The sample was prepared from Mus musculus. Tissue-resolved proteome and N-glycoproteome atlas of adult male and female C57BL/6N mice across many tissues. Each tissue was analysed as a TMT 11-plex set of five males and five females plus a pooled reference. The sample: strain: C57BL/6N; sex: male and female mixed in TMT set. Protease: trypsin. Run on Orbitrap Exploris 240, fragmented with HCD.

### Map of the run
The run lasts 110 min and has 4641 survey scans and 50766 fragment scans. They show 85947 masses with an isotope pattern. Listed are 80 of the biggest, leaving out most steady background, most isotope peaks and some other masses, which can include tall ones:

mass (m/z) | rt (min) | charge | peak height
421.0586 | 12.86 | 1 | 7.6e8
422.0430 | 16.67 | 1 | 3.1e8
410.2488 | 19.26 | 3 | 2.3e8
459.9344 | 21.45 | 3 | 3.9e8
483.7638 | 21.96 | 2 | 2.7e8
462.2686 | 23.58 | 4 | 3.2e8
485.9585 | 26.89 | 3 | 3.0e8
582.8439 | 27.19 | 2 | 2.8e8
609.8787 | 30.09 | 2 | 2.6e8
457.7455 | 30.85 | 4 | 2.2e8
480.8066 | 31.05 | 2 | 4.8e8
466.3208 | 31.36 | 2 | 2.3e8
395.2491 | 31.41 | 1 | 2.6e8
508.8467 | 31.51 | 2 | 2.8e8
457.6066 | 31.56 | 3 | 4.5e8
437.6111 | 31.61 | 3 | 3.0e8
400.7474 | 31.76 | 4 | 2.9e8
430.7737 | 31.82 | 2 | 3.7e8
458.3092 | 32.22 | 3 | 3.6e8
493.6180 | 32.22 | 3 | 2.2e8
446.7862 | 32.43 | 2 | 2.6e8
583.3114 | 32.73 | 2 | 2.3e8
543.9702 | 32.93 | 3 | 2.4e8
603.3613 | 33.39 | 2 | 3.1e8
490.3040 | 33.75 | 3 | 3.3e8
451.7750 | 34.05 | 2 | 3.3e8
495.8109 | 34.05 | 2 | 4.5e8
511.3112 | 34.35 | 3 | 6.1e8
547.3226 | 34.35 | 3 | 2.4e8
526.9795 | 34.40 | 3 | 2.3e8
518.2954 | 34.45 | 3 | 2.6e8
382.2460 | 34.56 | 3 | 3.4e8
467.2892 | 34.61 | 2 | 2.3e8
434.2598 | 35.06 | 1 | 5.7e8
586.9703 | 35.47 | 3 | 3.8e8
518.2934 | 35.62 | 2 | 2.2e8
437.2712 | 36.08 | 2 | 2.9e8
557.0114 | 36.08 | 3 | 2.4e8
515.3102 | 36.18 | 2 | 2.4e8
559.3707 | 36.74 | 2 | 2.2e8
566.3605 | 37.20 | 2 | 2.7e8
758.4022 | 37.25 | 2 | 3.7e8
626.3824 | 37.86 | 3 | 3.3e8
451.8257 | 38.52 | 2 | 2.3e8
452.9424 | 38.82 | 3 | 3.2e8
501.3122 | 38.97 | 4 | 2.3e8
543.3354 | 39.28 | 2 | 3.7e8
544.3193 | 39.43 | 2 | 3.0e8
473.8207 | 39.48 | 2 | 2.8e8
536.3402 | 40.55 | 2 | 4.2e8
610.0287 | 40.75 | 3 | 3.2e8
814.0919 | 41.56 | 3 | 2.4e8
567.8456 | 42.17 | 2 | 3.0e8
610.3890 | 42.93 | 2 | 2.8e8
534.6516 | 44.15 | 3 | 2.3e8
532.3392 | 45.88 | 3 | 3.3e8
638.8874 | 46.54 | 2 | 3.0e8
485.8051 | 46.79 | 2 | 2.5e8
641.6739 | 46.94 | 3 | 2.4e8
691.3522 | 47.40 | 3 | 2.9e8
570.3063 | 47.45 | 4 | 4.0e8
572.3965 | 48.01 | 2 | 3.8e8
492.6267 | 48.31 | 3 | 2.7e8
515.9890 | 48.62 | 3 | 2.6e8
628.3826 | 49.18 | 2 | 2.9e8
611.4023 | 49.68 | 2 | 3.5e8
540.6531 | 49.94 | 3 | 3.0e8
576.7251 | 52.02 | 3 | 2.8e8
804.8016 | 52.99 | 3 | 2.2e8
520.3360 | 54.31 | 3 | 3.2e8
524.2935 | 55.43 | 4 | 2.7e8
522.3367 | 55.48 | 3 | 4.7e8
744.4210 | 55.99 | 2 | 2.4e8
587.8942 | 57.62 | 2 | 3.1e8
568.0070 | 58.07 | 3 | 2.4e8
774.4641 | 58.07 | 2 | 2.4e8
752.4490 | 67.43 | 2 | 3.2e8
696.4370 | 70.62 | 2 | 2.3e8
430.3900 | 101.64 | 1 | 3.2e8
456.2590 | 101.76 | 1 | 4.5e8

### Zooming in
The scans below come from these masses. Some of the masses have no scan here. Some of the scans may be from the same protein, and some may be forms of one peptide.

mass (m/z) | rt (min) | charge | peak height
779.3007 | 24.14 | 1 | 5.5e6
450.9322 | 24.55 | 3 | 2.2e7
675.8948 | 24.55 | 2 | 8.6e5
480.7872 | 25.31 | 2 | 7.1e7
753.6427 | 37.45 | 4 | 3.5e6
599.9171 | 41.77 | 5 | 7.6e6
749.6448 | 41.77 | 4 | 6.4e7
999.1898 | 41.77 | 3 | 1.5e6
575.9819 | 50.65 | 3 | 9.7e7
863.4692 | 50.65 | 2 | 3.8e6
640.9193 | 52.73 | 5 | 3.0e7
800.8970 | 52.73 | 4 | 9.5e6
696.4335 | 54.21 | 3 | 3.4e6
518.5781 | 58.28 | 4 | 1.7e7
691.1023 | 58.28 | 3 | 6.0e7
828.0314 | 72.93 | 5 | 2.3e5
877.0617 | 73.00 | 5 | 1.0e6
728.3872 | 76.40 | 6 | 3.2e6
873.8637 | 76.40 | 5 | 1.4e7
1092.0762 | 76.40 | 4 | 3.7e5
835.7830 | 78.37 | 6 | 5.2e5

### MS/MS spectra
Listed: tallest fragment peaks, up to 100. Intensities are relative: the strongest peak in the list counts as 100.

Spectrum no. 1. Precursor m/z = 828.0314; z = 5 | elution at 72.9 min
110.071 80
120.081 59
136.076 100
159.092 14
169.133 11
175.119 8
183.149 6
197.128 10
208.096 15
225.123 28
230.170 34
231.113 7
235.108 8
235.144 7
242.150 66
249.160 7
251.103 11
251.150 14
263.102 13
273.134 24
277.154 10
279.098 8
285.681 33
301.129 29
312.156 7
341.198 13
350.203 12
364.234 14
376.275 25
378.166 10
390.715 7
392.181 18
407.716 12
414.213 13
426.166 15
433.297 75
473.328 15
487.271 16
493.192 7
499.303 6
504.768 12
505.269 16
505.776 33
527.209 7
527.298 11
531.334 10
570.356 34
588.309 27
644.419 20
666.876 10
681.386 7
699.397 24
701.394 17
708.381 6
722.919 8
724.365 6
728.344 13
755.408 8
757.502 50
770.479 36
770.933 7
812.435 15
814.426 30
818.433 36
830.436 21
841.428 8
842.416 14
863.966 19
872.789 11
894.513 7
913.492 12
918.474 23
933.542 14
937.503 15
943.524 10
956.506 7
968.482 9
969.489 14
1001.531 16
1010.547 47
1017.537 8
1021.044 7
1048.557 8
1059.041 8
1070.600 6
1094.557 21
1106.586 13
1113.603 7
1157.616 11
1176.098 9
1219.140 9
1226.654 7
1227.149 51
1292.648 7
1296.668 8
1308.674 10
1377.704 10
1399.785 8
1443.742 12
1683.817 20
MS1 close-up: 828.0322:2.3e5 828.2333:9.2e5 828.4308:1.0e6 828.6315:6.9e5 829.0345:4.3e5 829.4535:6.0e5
Likeliest peptide: LQFDYVDLYLIHYPMALK(tmt)PGEENFPVDEHGK(tmt)
Estimated confidence: strong, 90%
From: Aldo-keto reductase family 1 member C21 (Akr1c21, Q91WR5)
Explained peaks: imm. H 110.071; imm. F 120.081; imm. Y 136.076; int PV-CO 169.133; int PV 197.128; b2-NH3 225.123; intact tag 230.170; int FD-CO 235.108; b2 242.150; int LY-CO 249.160; int DY-CO 251.103; int IH 251.150; int FD 263.102; int HY-CO 273.134; int LY 277.154; int DY 279.098; y3 2+ 285.681; int HY 301.129; int PVD 312.156; y4-H2O 2+ 341.198; y4 2+ 350.203; int LIH 364.234; y1 376.275; int DYV 378.166; int DLY 392.181; y5 2+ 407.716; int IHY 414.213; int FDY 426.166; y2 433.297; int DYVD 493.192; int DLYL 505.269; y7 2+ 505.776; int PGEEN 527.209; int YLIH 527.298; y3 570.356; y4-H2O 681.386; y4 699.397; int PMALK(tmt) 770.479; y5 814.426; b13 2+ 842.416; y19 3+ 872.789; y6 913.492; y20 3+ 918.474; y7 1010.547; y14 2+ 1021.044; y8 1157.616; b18 2+ 1227.149; y19 2+ 1308.674

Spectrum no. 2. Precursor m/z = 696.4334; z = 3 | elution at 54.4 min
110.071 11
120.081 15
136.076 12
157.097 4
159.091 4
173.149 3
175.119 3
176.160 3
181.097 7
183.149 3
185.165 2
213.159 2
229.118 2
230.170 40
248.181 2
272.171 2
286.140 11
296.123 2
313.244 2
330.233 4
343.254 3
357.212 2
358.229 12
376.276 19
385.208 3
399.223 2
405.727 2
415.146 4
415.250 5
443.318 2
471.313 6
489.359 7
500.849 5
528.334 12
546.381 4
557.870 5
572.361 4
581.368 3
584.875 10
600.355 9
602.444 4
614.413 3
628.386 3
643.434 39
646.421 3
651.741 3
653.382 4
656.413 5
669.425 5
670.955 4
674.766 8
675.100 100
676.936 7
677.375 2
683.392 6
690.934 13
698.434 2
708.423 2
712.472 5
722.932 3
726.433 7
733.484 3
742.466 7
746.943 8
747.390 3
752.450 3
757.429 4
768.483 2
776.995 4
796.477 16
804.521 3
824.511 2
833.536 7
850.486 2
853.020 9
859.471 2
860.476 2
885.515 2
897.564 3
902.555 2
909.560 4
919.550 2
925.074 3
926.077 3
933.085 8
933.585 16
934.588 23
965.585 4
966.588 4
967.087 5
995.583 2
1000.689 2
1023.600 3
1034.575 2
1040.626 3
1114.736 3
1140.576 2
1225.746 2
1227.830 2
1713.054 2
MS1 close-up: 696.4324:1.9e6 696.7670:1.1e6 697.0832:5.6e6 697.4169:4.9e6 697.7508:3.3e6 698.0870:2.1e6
Likeliest peptide: (tmt)-QLEM(ox)ILNK(tmt)PGLK(tmt)
Estimated confidence: very strong, 99%
From: Aldo-keto reductase family 1 member C21 (Akr1c21, Q91WR5) (or a close relative)
Explained peaks: intact tag 230.170; a1 330.233; b1 358.229; y1 376.276; a2 443.318; b2 471.313; y2 489.359; y5 2+ 500.849; y3 546.381; y6 2+ 557.870; a3 572.361; b3 600.355; y7 2+ 614.413; y4 643.434; y8 2+ 670.955; precursor-CH4SO 3+ 675.100; b4-CH4SO 683.392; b8 2+ 722.932; b4 747.390; b5-CH4SO 796.477; b5 860.476; b6-CH4SO 909.560; y5 1000.689; b7-CH4SO 1023.600; y6 1114.736

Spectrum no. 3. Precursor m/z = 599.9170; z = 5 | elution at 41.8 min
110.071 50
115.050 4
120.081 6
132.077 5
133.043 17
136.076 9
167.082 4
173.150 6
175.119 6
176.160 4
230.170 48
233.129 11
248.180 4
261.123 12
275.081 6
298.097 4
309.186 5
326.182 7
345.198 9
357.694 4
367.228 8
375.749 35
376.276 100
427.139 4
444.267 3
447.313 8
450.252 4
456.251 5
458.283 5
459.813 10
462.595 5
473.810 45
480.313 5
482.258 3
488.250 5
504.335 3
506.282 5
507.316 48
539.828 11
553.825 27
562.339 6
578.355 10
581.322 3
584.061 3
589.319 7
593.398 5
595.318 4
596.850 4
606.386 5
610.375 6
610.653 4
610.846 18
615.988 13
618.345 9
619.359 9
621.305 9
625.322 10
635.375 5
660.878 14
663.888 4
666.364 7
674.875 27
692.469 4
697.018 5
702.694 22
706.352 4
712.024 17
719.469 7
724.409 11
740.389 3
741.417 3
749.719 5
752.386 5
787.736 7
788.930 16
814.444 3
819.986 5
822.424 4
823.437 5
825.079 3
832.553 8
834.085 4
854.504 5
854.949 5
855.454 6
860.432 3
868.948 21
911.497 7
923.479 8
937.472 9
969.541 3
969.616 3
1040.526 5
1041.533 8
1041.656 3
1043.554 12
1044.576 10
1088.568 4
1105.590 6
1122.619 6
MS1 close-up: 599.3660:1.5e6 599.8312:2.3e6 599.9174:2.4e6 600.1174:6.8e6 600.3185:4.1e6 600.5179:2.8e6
Likeliest peptide: (tmt)-YK(tmt)PVC(cam)NQVEC(cam)HPYLNQMK(tmt)
Estimated confidence: very strong, 99%
From: Aldo-keto reductase family 1 member C21 (Akr1c21, Q91WR5)
Explained peaks: imm. H 110.071; imm. C(cam) 133.043; imm. Y 136.076; intact tag 230.170; int PY-CO 233.129; int PY 261.123; int C(cam)N 275.081; int C(cam)H 298.097; b2 2+ 375.749; y1 376.276; int EC(cam)H 427.139; b4 2+ 473.810; int PYLN 488.250; y2 507.316; b5 2+ 553.825; b6 2+ 610.846; y3-NH3 618.345; b11 3+ 625.322; y3 635.375; b7-NH3 2+ 666.364; b7 2+ 674.875; b13 3+ 712.024; b8 2+ 724.409; b14 3+ 749.719; b15 3+ 787.736; b9 2+ 788.930; b10-NH3 2+ 860.432; b10 2+ 868.948; b11 2+ 937.472; y7-NH3 1105.590; y7 1122.619

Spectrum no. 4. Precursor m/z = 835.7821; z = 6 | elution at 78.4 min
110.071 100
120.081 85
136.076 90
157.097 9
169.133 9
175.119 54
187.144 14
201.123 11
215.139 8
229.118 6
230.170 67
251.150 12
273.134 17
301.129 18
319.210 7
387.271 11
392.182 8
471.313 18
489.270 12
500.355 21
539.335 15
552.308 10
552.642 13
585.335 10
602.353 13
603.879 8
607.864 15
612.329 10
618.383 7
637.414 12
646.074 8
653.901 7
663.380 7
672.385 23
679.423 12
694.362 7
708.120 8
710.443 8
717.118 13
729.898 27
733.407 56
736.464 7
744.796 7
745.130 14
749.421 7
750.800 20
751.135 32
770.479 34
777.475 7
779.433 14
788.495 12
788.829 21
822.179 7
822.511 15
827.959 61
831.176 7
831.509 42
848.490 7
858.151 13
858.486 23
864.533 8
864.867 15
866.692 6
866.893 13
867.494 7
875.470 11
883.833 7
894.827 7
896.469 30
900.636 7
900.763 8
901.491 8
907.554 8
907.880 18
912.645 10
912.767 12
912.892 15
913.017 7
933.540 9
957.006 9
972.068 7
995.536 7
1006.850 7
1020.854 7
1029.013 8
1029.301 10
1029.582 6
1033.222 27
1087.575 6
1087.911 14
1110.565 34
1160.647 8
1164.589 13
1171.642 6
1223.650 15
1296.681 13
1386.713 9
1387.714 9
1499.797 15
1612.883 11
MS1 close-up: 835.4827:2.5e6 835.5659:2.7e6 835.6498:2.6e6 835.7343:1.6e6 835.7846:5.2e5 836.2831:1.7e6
Likeliest peptide: (tmt)-LQFDYVDLYLIHYPMALK(tmt)PGEENFPVDEHGK(tmt)LIFDR
Estimated confidence: very strong, 99%
From: Aldo-keto reductase family 1 member C21 (Akr1c21, Q91WR5)
Explained peaks: imm. H 110.071; imm. F 120.081; imm. Y 136.076; y1 175.119; int DL-CO 201.123; int DL 229.118; intact tag 230.170; int IH 251.150; int HY-CO 273.134; int HY 301.129; int DLY 392.182; b2 471.313; int LIFD 489.270; y7 2+ 539.335; y12 3+ 552.308; y12 3+ isotope 552.642; y8 2+ 607.864; b3 618.383; y5 663.380; y9 2+ 672.385; y10 2+ 729.898; b4 733.407; int PMALK(tmt) 770.479; y11 2+ 779.433; y12 2+ 827.959; b12 2+ 875.470; b18 3+ 894.827; b5 896.469; y13 2+ 901.491; b13 2+ 957.006; b6 995.536; y23 3+ 1033.222; b7 1110.565; y18 2+ 1164.589; b8 1223.650; b9 1386.713; b9 isotope 1387.714; b10 1499.797; b11 1612.883

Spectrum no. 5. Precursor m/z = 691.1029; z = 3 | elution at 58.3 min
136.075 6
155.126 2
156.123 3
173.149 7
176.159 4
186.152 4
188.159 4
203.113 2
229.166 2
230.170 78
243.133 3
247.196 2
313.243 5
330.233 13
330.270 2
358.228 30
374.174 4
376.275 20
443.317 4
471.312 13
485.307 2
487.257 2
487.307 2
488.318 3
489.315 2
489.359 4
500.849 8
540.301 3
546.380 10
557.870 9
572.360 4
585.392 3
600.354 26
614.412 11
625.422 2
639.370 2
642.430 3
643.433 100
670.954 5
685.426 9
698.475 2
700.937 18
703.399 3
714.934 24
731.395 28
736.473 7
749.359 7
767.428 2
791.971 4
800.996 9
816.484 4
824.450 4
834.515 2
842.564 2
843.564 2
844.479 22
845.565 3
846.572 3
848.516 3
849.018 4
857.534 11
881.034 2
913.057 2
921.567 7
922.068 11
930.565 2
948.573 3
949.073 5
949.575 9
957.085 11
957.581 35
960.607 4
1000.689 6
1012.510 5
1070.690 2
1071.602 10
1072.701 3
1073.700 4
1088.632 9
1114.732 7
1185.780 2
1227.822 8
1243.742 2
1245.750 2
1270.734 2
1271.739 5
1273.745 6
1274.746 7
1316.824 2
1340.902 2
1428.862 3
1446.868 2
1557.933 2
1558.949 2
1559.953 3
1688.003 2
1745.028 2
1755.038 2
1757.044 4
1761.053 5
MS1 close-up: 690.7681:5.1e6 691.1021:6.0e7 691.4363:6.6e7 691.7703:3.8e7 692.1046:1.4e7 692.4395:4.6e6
Against scan 2, this peptide measures about 15.99 Da lighter. Shared peaks include that scan's y3, y4, y5, y5 2+, y6, y6 2+, y7 2+ and y8 2+. Moved by the same mass, divided by the ion's charge: scan 2's b4 to 731.395, b5 to 844.479, b8 2+ to 714.934.
Likeliest peptide: (tmt)-QLEMILNK(tmt)PGLK(tmt)
Estimated confidence: very strong, 99%
From: Aldo-keto reductase family 1 member C21 (Akr1c21, Q91WR5) (or a close relative)
Explained peaks: intact tag 230.170; int LE 243.133; a1 330.233; b1 358.228; int LEM 374.174; y1 376.275; a2 443.317; b2 471.312; int LEMI 487.257; y2 489.359; y5 2+ 500.849; y3 546.380; y6 2+ 557.870; a3 572.360; int LNK(tmt) 585.392; b3 600.354; y7 2+ 614.412; y4-H2O 625.422; y4 643.433; y8 2+ 670.954; precursor-NH3 3+ 685.426; int ILNK(tmt) 698.475; a4 703.399; b8 2+ 714.934; b4 731.395; y9 2+ 736.473; b10 2+ 791.971; y10 2+ 800.996; a5 816.484; b5 844.479; b11 2+ 848.516; y11-NH3 2+ 849.018; y11 2+ 857.534; y5 1000.689; b7 1071.602; y6 1114.732; y7 1227.822; y8 1340.902; b8 1428.862

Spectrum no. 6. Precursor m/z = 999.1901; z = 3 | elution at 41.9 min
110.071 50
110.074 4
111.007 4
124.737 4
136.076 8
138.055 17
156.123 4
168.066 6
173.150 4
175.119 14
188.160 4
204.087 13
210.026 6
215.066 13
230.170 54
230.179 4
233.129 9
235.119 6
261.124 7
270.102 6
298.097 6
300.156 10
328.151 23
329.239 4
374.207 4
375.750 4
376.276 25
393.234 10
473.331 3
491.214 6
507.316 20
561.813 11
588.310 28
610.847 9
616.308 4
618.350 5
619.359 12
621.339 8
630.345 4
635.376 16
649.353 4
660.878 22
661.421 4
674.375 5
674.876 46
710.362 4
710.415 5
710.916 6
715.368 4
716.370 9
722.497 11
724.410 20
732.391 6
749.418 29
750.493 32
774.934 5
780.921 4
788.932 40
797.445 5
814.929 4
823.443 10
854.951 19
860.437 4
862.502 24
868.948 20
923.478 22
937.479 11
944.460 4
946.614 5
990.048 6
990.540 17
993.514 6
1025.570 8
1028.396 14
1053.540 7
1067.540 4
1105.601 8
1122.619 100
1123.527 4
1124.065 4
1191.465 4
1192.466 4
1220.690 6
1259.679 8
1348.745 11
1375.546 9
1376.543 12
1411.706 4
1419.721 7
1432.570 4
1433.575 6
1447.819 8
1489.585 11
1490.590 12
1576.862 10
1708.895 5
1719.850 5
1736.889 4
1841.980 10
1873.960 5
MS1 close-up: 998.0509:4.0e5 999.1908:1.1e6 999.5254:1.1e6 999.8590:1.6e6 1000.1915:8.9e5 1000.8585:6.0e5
The same neutral mass as scan 3, at another charge and at about the same time. Recurring here: that scan's b8 2+, b9 2+, b10 2+, b11 2+, y1, y2, y3 and y7.
Likeliest peptide: (tmt)-YK(tmt)PVC(cam)NQVEC(cam)HPYLNQMK(tmt)
Estimated confidence: very strong, 99%
From: Aldo-keto reductase family 1 member C21 (Akr1c21, Q91WR5)
Explained peaks: imm. H 110.071; imm. Y 136.076; intact tag 230.170; int PY-CO 233.129; int HP 235.119; int PY 261.124; int C(cam)H-CO 270.102; int C(cam)H 298.097; int PYL 374.207; b2 2+ 375.750; y1 376.276; b1 393.234; y2 507.316; y7 2+ 561.813; b6 2+ 610.847; int PYLNQ 616.308; y3-NH3 618.350; y8 2+ 630.345; y3 635.376; b7 2+ 674.876; y9 2+ 710.362; a2 722.497; b8 2+ 724.410; y4-NH3 732.391; y4 749.418; b2 750.493; b9 2+ 788.932; b10-NH3 2+ 860.437; y5 862.502; b10 2+ 868.948; b11 2+ 937.479; b4 946.614; precursor-NH3 3+ 993.514; y6 1025.570; b13 2+ 1067.540; y7-NH3 1105.601; y7 1122.619; b6 1220.690; y8 1259.679; b7 1348.745; y9 1419.721; b8 1447.819; b9 1576.862; a10 1708.895; b10-NH3 1719.850; b10 1736.889; b11 1873.960

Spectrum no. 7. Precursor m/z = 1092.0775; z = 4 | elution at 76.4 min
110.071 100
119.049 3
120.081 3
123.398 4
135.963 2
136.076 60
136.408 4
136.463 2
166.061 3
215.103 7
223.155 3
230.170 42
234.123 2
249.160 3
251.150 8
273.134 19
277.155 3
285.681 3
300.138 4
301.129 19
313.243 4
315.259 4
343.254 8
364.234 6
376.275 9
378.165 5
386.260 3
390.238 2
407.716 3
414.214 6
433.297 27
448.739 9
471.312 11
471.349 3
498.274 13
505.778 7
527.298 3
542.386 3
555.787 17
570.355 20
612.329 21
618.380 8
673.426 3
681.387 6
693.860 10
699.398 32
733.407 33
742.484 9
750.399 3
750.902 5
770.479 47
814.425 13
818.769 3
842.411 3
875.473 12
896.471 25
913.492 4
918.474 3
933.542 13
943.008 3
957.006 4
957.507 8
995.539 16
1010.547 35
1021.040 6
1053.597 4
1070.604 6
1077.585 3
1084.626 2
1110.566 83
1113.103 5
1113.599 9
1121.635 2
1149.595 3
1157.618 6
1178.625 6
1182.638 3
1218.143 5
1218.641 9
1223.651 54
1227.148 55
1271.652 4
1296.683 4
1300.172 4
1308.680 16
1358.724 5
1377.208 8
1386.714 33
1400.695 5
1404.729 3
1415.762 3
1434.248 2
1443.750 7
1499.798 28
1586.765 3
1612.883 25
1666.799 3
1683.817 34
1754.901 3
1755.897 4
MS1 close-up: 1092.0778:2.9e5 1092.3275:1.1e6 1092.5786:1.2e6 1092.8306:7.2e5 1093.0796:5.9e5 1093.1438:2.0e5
Compared with scan 1, the neutral mass is about 229.16 Da heavier. The peaks in common include scan 1's y5 2+, y6, y7, y7 2+, y8, y14 2+, y19 2+ and y20 3+. Shifted by that mass, divided by the ion's charge: scan 1's b2 to 471.312, b13 2+ to 957.006.
Likeliest peptide: (tmt)-LQFDYVDLYLIHYPMALK(tmt)PGEENFPVDEHGK(tmt)
Estimated confidence: very strong, 99%
From: Aldo-keto reductase family 1 member C21 (Akr1c21, Q91WR5)
Explained peaks: imm. H 110.071; imm. F 120.081; imm. Y 136.076; int VD 215.103; int IH-CO 223.155; intact tag 230.170; int LY-CO 249.160; int IH 251.150; int HY-CO 273.134; int LY 277.155; y3 2+ 285.681; int PMA 300.138; int HY 301.129; a1 315.259; b1 343.254; int LIH 364.234; y1 376.275; int DYV 378.165; int LYL 390.238; y5 2+ 407.716; int IHY 414.214; y2 433.297; y6-NH3 2+ 448.739; b2 471.312; int LK(tmt) 471.349; y7 2+ 505.778; int YLIH 527.298; int ALK(tmt) 542.386; y3 570.355; b3 618.380; int MALK(tmt) 673.426; y4-H2O 681.387; y4 699.398; b4 733.407; int PMALK(tmt) 770.479; y5 814.425; y13 2+ 842.411; b12 2+ 875.473; b5 896.471; y6 913.492; y20 3+ 918.474; b13 2+ 957.006; b13 2+ isotope 957.507; b6 995.539; y7 1010.547; y14 2+ 1021.040; y15 2+ 1077.585; b7 1110.566; y16 2+ 1113.103; y16 2+ isotope 1113.599; y8 1157.618; y17 2+ 1178.625; y18-H2O 2+ 1218.143; y18-NH3 2+ 1218.641; b8 1223.651; y18 2+ 1227.148; y9 1271.652; y19-NH3 2+ 1300.172; y19 2+ 1308.680; a9 1358.724; y20 2+ 1377.208; b9 1386.714; y10 1400.695; b10 1499.798; y12 1586.765; b11 1612.883; y13-NH3 1666.799; y13 1683.817

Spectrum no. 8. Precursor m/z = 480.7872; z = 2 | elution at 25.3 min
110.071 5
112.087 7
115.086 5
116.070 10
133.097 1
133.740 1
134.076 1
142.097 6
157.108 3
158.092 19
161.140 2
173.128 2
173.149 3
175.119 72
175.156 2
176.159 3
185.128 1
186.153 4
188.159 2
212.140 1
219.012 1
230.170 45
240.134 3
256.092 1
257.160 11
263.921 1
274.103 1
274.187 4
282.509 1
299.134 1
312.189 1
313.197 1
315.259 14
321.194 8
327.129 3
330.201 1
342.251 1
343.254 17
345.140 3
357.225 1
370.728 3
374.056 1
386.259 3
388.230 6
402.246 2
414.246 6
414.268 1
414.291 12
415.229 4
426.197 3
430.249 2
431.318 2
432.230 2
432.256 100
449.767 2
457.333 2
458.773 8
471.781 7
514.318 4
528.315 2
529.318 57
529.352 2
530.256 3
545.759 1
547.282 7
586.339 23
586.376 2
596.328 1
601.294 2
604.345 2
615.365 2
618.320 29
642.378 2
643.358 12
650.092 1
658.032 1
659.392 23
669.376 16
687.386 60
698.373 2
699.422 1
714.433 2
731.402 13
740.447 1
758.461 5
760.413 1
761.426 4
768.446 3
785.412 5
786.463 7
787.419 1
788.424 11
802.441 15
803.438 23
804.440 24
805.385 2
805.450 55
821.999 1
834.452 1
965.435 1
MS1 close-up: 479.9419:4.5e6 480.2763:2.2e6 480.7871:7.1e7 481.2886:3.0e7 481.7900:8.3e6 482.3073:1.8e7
Likeliest peptide: (tmt)-IADGTVR
Estimated confidence: very strong, 99%
From: Aldo-keto reductase family 1 member C21 (Akr1c21, Q91WR5)
Explained peaks: imm. R-NH3 112.087; y1-H2O 157.108; y1-NH3 158.092; y1 175.119; intact tag 230.170; int DGT-H2O 256.092; y2-NH3 257.160; int DGT 274.103; y2 274.187; a1 315.259; b1 343.254; int ADGT 345.140; y3-H2O 357.225; y4-H2O 414.246; b2 414.291; y4-NH3 415.229; y4 432.256; precursor-H2O 2+ 471.781; b3 529.318; y5-NH3 530.256; y5 547.282; b4 586.339; y6-NH3 601.294; y6 618.320; a5 659.392; b5-H2O 669.376; b5 687.386; b6-H2O 768.446
Looks chimeric with: (tmt)-GVQQVTGHGGLR/3 at m/z 479.94, with b2 386.259; y4 402.246; b3 514.318; y6 596.328; b4 642.378

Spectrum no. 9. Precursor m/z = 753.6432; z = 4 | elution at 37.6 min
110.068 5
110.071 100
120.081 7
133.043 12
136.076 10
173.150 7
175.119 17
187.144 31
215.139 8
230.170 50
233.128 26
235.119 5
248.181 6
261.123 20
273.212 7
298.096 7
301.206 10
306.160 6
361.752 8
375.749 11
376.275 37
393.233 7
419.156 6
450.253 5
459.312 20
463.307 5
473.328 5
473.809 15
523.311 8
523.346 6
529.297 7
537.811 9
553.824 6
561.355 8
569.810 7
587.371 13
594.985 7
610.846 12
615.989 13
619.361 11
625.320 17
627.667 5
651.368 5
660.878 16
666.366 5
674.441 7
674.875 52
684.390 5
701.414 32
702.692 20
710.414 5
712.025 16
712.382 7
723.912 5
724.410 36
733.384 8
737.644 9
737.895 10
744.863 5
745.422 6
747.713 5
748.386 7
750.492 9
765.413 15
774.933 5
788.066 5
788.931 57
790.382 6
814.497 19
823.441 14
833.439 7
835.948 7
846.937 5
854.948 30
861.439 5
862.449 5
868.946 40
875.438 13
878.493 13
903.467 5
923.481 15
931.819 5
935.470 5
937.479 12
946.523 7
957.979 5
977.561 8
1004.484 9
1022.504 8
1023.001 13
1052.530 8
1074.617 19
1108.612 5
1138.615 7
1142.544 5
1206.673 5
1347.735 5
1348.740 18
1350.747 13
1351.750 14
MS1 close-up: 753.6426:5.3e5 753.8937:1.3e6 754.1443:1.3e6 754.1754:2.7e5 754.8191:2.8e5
Against scan 3, the neutral mass is about 16.00 Da heavier. Shared peaks include that scan's b7 2+, b8 2+, b9 2+, b10 2+, b11 2+, b11 3+, b13 3+ and y1. Shifted by that mass: that scan's y2 to 523.311, y3 to 651.368, y7 to 1138.615.
Likeliest peptide: (tmt)-YK(tmt)PVC(cam)NQVEC(cam)HPYLNQM(ox)K(tmt)
Estimated confidence: very strong, 99%
From: Aldo-keto reductase family 1 member C21 (Akr1c21, Q91WR5)
Explained peaks: imm. H 110.071; imm. C(cam) 133.043; imm. Y 136.076; intact tag 230.170; int PY-CO 233.128; int HP 235.119; int PY 261.123; int C(cam)H 298.096; b2 2+ 375.749; y1 376.275; b1 393.233; y2-CH4SO 459.312; b4 2+ 473.809; y2 523.311; y7-CH4SO 2+ 537.811; b5 2+ 553.824; y7 2+ 569.810; y3-CH4SO 587.371; b6 2+ 610.846; b11 3+ 625.320; y3 651.368; b7-NH3 2+ 666.366; b7 2+ 674.875; y4-CH4SO 701.414; b13 3+ 712.025; b8 2+ 724.410; precursor-CH4SO 4+ 737.644; precursor-CH4SO 4+ isotope 737.895; y4-NH3 748.386; b2 750.492; y4 765.413; b9 2+ 788.931; y5-CH4SO 814.497; b10 2+ 868.946; y5 878.493; b11 2+ 937.479; y6-CH4SO 977.561; y7-CH4SO 1074.617; y7 1138.615; b7 1348.740
Looks chimeric with: (tmt)-AVSSQMIGQK(tmt)/2 at m/z 753.94, with y3 561.355; y4 674.441; b6 833.439; b7 946.523; y9 1206.673

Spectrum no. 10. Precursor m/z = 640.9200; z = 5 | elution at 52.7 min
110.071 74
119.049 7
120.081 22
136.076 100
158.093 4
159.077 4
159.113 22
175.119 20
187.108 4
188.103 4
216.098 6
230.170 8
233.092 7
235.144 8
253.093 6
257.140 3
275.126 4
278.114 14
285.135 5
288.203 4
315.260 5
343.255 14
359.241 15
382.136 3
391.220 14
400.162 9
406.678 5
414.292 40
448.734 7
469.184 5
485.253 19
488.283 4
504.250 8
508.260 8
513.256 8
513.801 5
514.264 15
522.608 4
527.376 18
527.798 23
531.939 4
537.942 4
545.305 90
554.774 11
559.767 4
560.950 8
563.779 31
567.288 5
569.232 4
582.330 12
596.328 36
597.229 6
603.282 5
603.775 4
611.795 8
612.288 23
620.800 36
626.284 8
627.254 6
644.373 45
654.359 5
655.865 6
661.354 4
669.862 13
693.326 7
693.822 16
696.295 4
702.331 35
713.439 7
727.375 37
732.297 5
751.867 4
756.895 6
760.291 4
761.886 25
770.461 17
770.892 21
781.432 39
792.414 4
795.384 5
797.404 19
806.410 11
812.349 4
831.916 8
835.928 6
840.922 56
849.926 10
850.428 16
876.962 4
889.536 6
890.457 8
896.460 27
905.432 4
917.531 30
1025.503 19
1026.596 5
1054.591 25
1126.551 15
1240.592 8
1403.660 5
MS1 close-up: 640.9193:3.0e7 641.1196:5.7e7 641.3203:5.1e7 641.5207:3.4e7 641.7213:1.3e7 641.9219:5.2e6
Likeliest peptide: (tmt)-IAIDAGFHHFDSASVYNTEDHVGEAIR
Estimated confidence: very strong, 99%
From: Aldo-keto reductase family 1 member C21 (Akr1c21, Q91WR5)
Explained peaks: imm. H 110.071; imm. F 120.081; imm. Y 136.076; y1-NH3 158.093; int SA 159.077; int SV-CO 159.113; y1 175.119; int SV 187.108; int NT-CO 188.103; int NT 216.098; intact tag 230.170; int DH 253.093; int FH-CO 257.140; int HH 275.126; int YN 278.114; int FH 285.135; y2 288.203; a1 315.260; b1 343.255; y3 359.241; int EDH 382.136; y7 2+ 391.220; int HFD 400.162; b2 414.292; y8 2+ 448.734; b11 3+ 485.253; y4 488.283; y9-H2O 2+ 504.250; y9 2+ 513.256; b12 3+ 514.264; b3 527.376; b8 2+ 527.798; b13 3+ 537.942; y5 545.305; y10-H2O 2+ 554.774; y10 2+ 563.779; b9 2+ 596.328; y11-H2O 2+ 611.795; y11-NH3 2+ 612.288; y11 2+ 620.800; y6 644.373; b10 2+ 669.862; y12-H2O 2+ 693.326; y12-NH3 2+ 693.822; y12 2+ 702.331; b5 713.439; b11 2+ 727.375; y13 2+ 751.867; b12-H2O 2+ 761.886; b6 770.461; b12 2+ 770.892; y7 781.432; y14 2+ 795.384; b13-H2O 2+ 797.404; b13 2+ 806.410; b14-H2O 2+ 840.922; b14 2+ 849.926; b14 2+ isotope 850.428; a7 889.536; b15-H2O 2+ 890.457; y8 896.460; b7 917.531; y9 1025.503; a8 1026.596; b8 1054.591; y10 1126.551; y11 1240.592; y12 1403.660

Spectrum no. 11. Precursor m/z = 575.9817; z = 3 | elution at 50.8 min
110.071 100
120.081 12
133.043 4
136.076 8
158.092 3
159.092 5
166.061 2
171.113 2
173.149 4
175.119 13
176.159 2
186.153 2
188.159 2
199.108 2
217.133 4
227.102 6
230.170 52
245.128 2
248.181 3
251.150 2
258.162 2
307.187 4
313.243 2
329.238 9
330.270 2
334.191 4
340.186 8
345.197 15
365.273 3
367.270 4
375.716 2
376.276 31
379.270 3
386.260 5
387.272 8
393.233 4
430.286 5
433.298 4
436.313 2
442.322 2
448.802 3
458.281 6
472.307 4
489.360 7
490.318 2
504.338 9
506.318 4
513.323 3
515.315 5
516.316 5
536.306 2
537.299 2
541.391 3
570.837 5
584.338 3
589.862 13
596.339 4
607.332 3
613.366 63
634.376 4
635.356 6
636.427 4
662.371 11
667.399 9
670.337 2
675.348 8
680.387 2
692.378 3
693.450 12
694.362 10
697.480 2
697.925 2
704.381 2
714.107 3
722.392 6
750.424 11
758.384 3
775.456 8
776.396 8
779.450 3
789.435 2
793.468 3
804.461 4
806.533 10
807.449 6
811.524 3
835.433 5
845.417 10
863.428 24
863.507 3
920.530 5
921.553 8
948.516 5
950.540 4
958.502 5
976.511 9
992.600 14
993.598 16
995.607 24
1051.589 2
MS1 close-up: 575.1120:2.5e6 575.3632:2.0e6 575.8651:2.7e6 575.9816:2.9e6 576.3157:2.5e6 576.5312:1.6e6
Likeliest peptide: (tmt)-VWC(cam)TSLHPELVR
Estimated confidence: very strong, 99%
From: Aldo-keto reductase family 1 member C21 (Akr1c21, Q91WR5)
Explained peaks: imm. H 110.071; imm. C(cam) 133.043; y1-NH3 158.092; imm. W 159.092; y1 175.119; intact tag 230.170; y5 2+ 307.187; b1 329.238; int PEL 340.186; y6 2+ 375.716; y3 387.272; b2 515.315; y4 516.316; y5-NH3 596.339; y5 613.366; b9 2+ 670.337; b3 675.348; y6 750.424; b4-H2O 758.384; b4 776.396; a5 835.433; b5-H2O 845.417; b5 863.428; y7 863.507; a6 948.516; y8 950.540; b6-H2O 958.502; b6 976.511; y9 1051.589

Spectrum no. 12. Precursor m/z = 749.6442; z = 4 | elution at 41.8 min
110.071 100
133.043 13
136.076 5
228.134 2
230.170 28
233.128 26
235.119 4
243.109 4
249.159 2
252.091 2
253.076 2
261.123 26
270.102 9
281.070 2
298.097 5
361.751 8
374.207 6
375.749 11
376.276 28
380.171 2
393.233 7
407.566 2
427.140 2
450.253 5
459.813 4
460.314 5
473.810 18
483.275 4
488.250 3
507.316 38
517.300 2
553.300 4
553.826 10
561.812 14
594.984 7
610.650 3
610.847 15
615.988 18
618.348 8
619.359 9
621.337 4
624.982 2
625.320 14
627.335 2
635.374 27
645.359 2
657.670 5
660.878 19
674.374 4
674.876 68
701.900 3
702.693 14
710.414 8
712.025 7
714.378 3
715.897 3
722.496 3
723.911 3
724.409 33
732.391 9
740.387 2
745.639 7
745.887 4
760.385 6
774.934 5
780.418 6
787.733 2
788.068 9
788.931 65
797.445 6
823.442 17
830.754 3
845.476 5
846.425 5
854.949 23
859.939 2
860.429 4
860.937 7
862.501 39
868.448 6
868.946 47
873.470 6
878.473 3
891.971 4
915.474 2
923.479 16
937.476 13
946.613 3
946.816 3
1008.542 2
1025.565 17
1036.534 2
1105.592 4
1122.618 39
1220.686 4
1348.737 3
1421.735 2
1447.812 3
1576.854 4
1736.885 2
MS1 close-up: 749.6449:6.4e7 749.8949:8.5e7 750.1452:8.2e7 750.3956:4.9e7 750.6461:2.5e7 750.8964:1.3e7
The same neutral mass as scan 6, in a different charge state and at about the same time. The peaks in common include scan 6's b11 2+, y1, y2, y3, y5, y6, y7 and y7 2+.
Likeliest peptide: (tmt)-YK(tmt)PVC(cam)NQVEC(cam)HPYLNQMK(tmt)
Estimated confidence: very strong, 99%
From: Aldo-keto reductase family 1 member C21 (Akr1c21, Q91WR5)
Explained peaks: imm. H 110.071; imm. C(cam) 133.043; imm. Y 136.076; int QV 228.134; intact tag 230.170; int PY-CO 233.128; int HP 235.119; int NQ 243.109; int PY 261.123; int C(cam)H-CO 270.102; int C(cam)H 298.097; int PYL 374.207; b2 2+ 375.749; y1 376.276; b1 393.233; int EC(cam)H 427.140; b4 2+ 473.810; int PYLN 488.250; y2 507.316; y7-NH3 2+ 553.300; b5 2+ 553.826; y7 2+ 561.812; b6 2+ 610.847; y3-NH3 618.348; b11 3+ 625.320; y3 635.374; b12 3+ 657.670; b7 2+ 674.876; b13 3+ 712.025; b8-NH3 2+ 715.897; a2 722.496; b8 2+ 724.409; y4-NH3 732.391; b9-NH3 2+ 780.418; b15 3+ 787.733; b9 2+ 788.931; y5-NH3 845.476; b10-H2O 2+ 859.939; b10-NH3 2+ 860.429; b10-NH3 2+ isotope 860.937; y5 862.501; y17 3+ 868.448; b10 2+ 868.946; b11 2+ 937.476; b4 946.613; y6-NH3 1008.542; y6 1025.565; y7-NH3 1105.592; y7 1122.618; b6 1220.686; b7 1348.737; b8 1447.812; b9 1576.854; b10 1736.885

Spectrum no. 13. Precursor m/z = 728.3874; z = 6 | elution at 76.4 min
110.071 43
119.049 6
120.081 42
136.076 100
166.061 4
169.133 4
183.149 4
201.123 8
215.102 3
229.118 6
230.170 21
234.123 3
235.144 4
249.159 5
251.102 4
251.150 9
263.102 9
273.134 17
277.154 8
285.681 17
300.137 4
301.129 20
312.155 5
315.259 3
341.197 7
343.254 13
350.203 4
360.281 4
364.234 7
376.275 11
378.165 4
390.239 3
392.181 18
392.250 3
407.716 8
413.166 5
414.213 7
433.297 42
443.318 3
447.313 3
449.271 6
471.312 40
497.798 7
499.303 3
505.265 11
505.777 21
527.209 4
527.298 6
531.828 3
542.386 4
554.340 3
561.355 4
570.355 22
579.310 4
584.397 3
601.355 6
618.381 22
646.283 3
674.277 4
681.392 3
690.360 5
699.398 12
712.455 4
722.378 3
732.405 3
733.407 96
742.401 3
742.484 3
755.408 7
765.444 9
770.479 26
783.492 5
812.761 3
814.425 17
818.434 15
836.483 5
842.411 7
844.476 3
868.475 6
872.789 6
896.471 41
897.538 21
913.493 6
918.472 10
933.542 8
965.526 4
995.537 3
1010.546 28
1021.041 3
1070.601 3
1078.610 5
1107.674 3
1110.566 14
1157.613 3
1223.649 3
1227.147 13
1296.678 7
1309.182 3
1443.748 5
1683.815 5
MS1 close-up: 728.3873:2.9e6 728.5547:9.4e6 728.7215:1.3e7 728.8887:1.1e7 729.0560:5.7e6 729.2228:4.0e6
The same neutral mass as scan 7, in a different charge state and at about the same time. The peaks in common include scan 7's y7, y7 2+, y8, y13, y13 2+, y14 2+, y18 2+ and y20 3+.
Likeliest peptide: (tmt)-LQFDYVDLYLIHYPMALK(tmt)PGEENFPVDEHGK(tmt)
Estimated confidence: very strong, 99%
From: Aldo-keto reductase family 1 member C21 (Akr1c21, Q91WR5)
Explained peaks: imm. H 110.071; imm. F 120.081; imm. Y 136.076; int DL-CO 201.123; int VD 215.102; int DL 229.118; intact tag 230.170; int LY-CO 249.159; int IH 251.150; int FD 263.102; int HY-CO 273.134; int LY 277.154; y3 2+ 285.681; int PMA 300.137; int HY 301.129; int PVD 312.155; a1 315.259; y4-H2O 2+ 341.197; b1 343.254; y4 2+ 350.203; int LIH 364.234; y1 376.275; int DYV 378.165; int LYL 390.239; int DLY 392.181; y5 2+ 407.716; int PGEE 413.166; int IHY 414.213; y2 433.297; a2 443.318; b2 471.312; int DLYL 505.265; y7 2+ 505.777; int PGEEN 527.209; int YLIH 527.298; int ALK(tmt) 542.386; y3 570.355; y8 2+ 579.310; b3-NH3 601.355; b3 618.381; int PGEENF 674.277; y4-H2O 681.392; y4 699.398; b4 733.407; y16 3+ 742.401; int PMALK(tmt) 770.479; y5 814.425; y18 3+ 818.434; y13 2+ 842.411; a5 868.475; y19 3+ 872.789; b5 896.471; y6 913.493; y20 3+ 918.472; b6 995.537; y7 1010.546; y14 2+ 1021.041; b7 1110.566; y8 1157.613; b8 1223.649; y18 2+ 1227.147; y13 1683.815

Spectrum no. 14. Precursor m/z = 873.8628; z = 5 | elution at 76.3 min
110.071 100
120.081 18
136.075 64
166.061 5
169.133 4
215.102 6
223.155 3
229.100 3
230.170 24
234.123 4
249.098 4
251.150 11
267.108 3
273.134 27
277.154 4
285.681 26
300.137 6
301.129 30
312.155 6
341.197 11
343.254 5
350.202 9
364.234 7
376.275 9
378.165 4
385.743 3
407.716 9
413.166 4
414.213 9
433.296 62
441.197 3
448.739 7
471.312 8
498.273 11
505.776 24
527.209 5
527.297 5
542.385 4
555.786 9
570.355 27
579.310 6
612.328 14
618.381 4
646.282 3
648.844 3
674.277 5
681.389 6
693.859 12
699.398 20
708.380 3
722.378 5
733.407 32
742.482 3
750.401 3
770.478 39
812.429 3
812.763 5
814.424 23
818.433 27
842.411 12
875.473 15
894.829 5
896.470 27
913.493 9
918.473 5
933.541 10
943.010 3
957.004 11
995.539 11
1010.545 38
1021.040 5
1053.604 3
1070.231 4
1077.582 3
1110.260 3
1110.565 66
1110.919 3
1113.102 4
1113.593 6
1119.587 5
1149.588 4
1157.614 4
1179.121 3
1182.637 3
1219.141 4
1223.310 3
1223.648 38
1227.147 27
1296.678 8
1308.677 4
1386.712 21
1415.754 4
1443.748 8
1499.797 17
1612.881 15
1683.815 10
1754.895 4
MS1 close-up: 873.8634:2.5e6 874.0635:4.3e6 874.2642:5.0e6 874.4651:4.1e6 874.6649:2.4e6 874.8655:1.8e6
The same neutral mass as scan 13, in a different charge state and at about the same time. Recurring here: scan 13's y8, y8 2+, y13, y13 2+, y14 2+, y18 2+, y18 3+ and y20 3+.
Likeliest peptide: (tmt)-LQFDYVDLYLIHYPMALK(tmt)PGEENFPVDEHGK(tmt)
Estimated confidence: very strong, 99%
From: Aldo-keto reductase family 1 member C21 (Akr1c21, Q91WR5)
Explained peaks: imm. H 110.071; imm. F 120.081; imm. Y 136.075; int VD 215.102; int IH-CO 223.155; int PM 229.100; intact tag 230.170; int EH-H2O 249.098; int IH 251.150; int EH 267.108; int HY-CO 273.134; int LY 277.154; y3 2+ 285.681; int PMA 300.137; int HY 301.129; int PVD 312.155; y4-H2O 2+ 341.197; b1 343.254; y4 2+ 350.202; int LIH 364.234; y1 376.275; int DYV 378.165; y5 2+ 407.716; int PGEE 413.166; int IHY 414.213; y2 433.296; int PVDE 441.197; y6-NH3 2+ 448.739; b2 471.312; y7 2+ 505.776; int PGEEN 527.209; int YLIH 527.297; int ALK(tmt) 542.385; y3 570.355; y8 2+ 579.310; b3 618.381; int PGEENF 674.277; y4-H2O 681.389; y4 699.398; b4 733.407; int PMALK(tmt) 770.478; y5 814.424; y18 3+ 818.433; y13 2+ 842.411; b12 2+ 875.473; b18 3+ 894.829; b5 896.470; y6 913.493; y20 3+ 918.473; b13 2+ 957.004; b6 995.539; y7 1010.545; y14 2+ 1021.040; b23 3+ 1070.231; y15 2+ 1077.582; b7 1110.565; y16 2+ 1113.102; y8 1157.614; b8 1223.648; y18 2+ 1227.147; y19 2+ 1308.677; b9 1386.712; b10 1499.797; b11 1612.881; y13 1683.815

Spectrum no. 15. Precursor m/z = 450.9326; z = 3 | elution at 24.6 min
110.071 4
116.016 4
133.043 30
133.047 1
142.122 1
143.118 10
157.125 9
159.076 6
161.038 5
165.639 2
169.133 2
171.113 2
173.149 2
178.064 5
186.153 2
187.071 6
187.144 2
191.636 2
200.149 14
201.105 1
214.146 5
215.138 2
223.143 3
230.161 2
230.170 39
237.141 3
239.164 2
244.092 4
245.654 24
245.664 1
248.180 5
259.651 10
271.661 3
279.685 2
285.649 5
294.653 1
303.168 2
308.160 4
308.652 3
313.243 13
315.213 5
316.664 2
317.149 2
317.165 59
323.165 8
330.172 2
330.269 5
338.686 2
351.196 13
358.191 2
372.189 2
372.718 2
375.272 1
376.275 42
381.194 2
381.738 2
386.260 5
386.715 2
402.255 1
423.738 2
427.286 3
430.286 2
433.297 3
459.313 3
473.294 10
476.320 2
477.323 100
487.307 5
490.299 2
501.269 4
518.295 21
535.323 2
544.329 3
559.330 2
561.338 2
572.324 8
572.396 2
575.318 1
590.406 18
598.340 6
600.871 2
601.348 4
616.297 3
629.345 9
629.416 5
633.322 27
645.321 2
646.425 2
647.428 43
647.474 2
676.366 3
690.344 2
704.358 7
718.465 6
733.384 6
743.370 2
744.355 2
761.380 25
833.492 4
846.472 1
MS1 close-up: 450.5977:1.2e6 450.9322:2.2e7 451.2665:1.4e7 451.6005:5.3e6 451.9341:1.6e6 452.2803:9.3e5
Likeliest peptide: C(cam)K(tmt)DAGLTK(tmt)
Estimated confidence: very strong, 99%
From: Aldo-keto reductase family 1 member C21 (Akr1c21, Q91WR5)
Explained peaks: a1 133.043; int GL-CO 143.118; int DA-CO 159.076; int GL 171.113; int DA 187.071; int LT-CO 187.144; int LT 215.138; y2-H2O 2+ 230.161; intact tag 230.170; y2 2+ 239.164; int DAG 244.092; b2 2+ 259.651; b3-H2O 2+ 308.160; b3-NH3 2+ 308.652; y4-H2O 2+ 315.213; b3 2+ 317.165; b5-H2O 2+ 372.189; y1 376.275; b5 2+ 381.194; y2-H2O 459.313; int K(tmt)D 473.294; y2 477.323; a2 490.299; b2-NH3 501.269; b2 518.295; int K(tmt)DA 544.329; y3-H2O 572.396; y3 590.406; int K(tmt)DAG 601.348; b3-NH3 616.297; y4-H2O 629.416; b3 633.322; y4 647.428; a4 676.366; b4 704.358; y5 718.465; a5 733.384; b5-H2O 743.370; b5-NH3 744.355; b5 761.380; y6 833.492

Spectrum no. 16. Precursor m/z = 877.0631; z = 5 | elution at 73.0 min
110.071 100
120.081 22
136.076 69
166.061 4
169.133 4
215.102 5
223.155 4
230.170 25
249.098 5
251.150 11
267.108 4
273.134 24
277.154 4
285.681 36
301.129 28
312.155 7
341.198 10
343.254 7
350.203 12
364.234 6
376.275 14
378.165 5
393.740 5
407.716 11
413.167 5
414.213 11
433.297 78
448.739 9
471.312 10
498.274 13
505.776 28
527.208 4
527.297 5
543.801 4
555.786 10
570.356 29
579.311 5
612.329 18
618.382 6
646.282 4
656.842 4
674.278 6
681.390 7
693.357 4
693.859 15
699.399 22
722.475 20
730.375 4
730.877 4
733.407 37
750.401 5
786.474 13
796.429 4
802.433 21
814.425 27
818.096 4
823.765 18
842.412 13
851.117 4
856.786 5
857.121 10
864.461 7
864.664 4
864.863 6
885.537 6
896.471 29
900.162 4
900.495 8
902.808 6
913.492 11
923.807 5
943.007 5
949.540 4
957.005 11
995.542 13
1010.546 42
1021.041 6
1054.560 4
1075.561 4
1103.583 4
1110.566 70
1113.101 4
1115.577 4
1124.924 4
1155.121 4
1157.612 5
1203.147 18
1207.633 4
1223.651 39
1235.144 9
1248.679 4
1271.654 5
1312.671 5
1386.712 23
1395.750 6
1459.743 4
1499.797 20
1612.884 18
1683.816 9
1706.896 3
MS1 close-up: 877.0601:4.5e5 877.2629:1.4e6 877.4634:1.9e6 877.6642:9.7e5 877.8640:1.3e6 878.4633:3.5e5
Compared with scan 7, the neutral mass is about 16.00 Da heavier. The peaks in common include scan 7's y7, y7 2+, y8, y9, y13, y13 2+, y14 2+ and y16 2+. Shifted by that mass, divided by the ion's charge: that scan's y18 2+ to 1235.144, y20 3+ to 923.807.
Likeliest peptide: (tmt)-LQFDYVDLYLIHYPM(ox)ALK(tmt)PGEENFPVDEHGK(tmt)
Estimated confidence: very strong, 99%
From: Aldo-keto reductase family 1 member C21 (Akr1c21, Q91WR5)
Explained peaks: imm. H 110.071; imm. F 120.081; imm. Y 136.076; int VD 215.102; int IH-CO 223.155; intact tag 230.170; int EH-H2O 249.098; int IH 251.150; int EH 267.108; int HY-CO 273.134; int LY 277.154; y3 2+ 285.681; int HY 301.129; int PVD 312.155; y4-H2O 2+ 341.198; b1 343.254; y4 2+ 350.203; int LIH 364.234; y1 376.275; int DYV 378.165; y5 2+ 407.716; int PGEE 413.167; int IHY 414.213; y2 433.297; y6-NH3 2+ 448.739; b2 471.312; y7 2+ 505.776; int PGEEN 527.208; int YLIH 527.297; y3 570.356; y8 2+ 579.311; b3 618.382; int PGEENF 674.278; y4-H2O 681.390; y4 699.399; b4 733.407; int PM(ox)ALK(tmt) 786.474; y5 814.425; y18 3+ 823.765; y13 2+ 842.412; b5 896.471; b18 3+ 900.162; b18 3+ isotope 900.495; y6 913.492; y20 3+ 923.807; b13 2+ 957.005; b6 995.542; y7 1010.546; y14 2+ 1021.041; b23 3+ 1075.561; b7 1110.566; y16 2+ 1113.101; y8 1157.612; y18-CH4SO 2+ 1203.147; b8 1223.651; y18 2+ 1235.144; y9 1271.654; b9 1386.712; b10 1499.797; b11 1612.884; y13 1683.816

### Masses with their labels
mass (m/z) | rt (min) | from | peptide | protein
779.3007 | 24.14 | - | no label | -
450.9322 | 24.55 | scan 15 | C(cam)K(tmt)DAGLTK(tmt) | Akr1c21
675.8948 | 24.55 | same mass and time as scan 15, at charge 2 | C(cam)K(tmt)DAGLTK(tmt) | Akr1c21
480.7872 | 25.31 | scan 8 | (tmt)-IADGTVR | Akr1c21
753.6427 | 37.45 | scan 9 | (tmt)-YK(tmt)PVC(cam)NQVEC(cam)HPYLNQM(ox)K(tmt) | Akr1c21
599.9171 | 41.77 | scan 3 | (tmt)-YK(tmt)PVC(cam)NQVEC(cam)HPYLNQMK(tmt) | Akr1c21
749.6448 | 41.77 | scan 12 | (tmt)-YK(tmt)PVC(cam)NQVEC(cam)HPYLNQMK(tmt) | Akr1c21
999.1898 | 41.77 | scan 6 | (tmt)-YK(tmt)PVC(cam)NQVEC(cam)HPYLNQMK(tmt) | Akr1c21
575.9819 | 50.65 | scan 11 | (tmt)-VWC(cam)TSLHPELVR | Akr1c21
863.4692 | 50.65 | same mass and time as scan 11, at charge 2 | (tmt)-VWC(cam)TSLHPELVR | Akr1c21
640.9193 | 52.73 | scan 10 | (tmt)-IAIDAGFHHFDSASVYNTEDHVGEAIR | Akr1c21
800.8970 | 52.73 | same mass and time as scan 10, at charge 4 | (tmt)-IAIDAGFHHFDSASVYNTEDHVGEAIR | Akr1c21
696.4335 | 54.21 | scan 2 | (tmt)-QLEM(ox)ILNK(tmt)PGLK(tmt) | Akr1c21 (or a close relative)
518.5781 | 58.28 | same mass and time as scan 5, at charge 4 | (tmt)-QLEMILNK(tmt)PGLK(tmt) | Akr1c21 (or a close relative)
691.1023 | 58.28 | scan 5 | (tmt)-QLEMILNK(tmt)PGLK(tmt) | Akr1c21 (or a close relative)
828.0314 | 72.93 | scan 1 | LQFDYVDLYLIHYPMALK(tmt)PGEENFPVDEHGK(tmt) | Akr1c21
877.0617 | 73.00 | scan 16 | (tmt)-LQFDYVDLYLIHYPM(ox)ALK(tmt)PGEENFPVDEHGK(tmt) | Akr1c21
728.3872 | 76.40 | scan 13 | (tmt)-LQFDYVDLYLIHYPMALK(tmt)PGEENFPVDEHGK(tmt) | Akr1c21
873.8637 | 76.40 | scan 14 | (tmt)-LQFDYVDLYLIHYPMALK(tmt)PGEENFPVDEHGK(tmt) | Akr1c21
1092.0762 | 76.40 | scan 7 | (tmt)-LQFDYVDLYLIHYPMALK(tmt)PGEENFPVDEHGK(tmt) | Akr1c21
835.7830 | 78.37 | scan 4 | (tmt)-LQFDYVDLYLIHYPMALK(tmt)PGEENFPVDEHGK(tmt)LIFDR | Akr1c21

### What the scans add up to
- Scans 1, 2, 3, 4, 5, 6, 7, 8, 9, 10, 11, 12, 13, 14, 15 and 16: 8 peptides of Aldo-keto reductase family 1 member C21 (Akr1c21, Q91WR5). These scans cover residues 40-66, 69-75, 85-96, 106-141, 154-161 and 172-201 of its 323 residues. 1 of the peptides could also come from a close relative.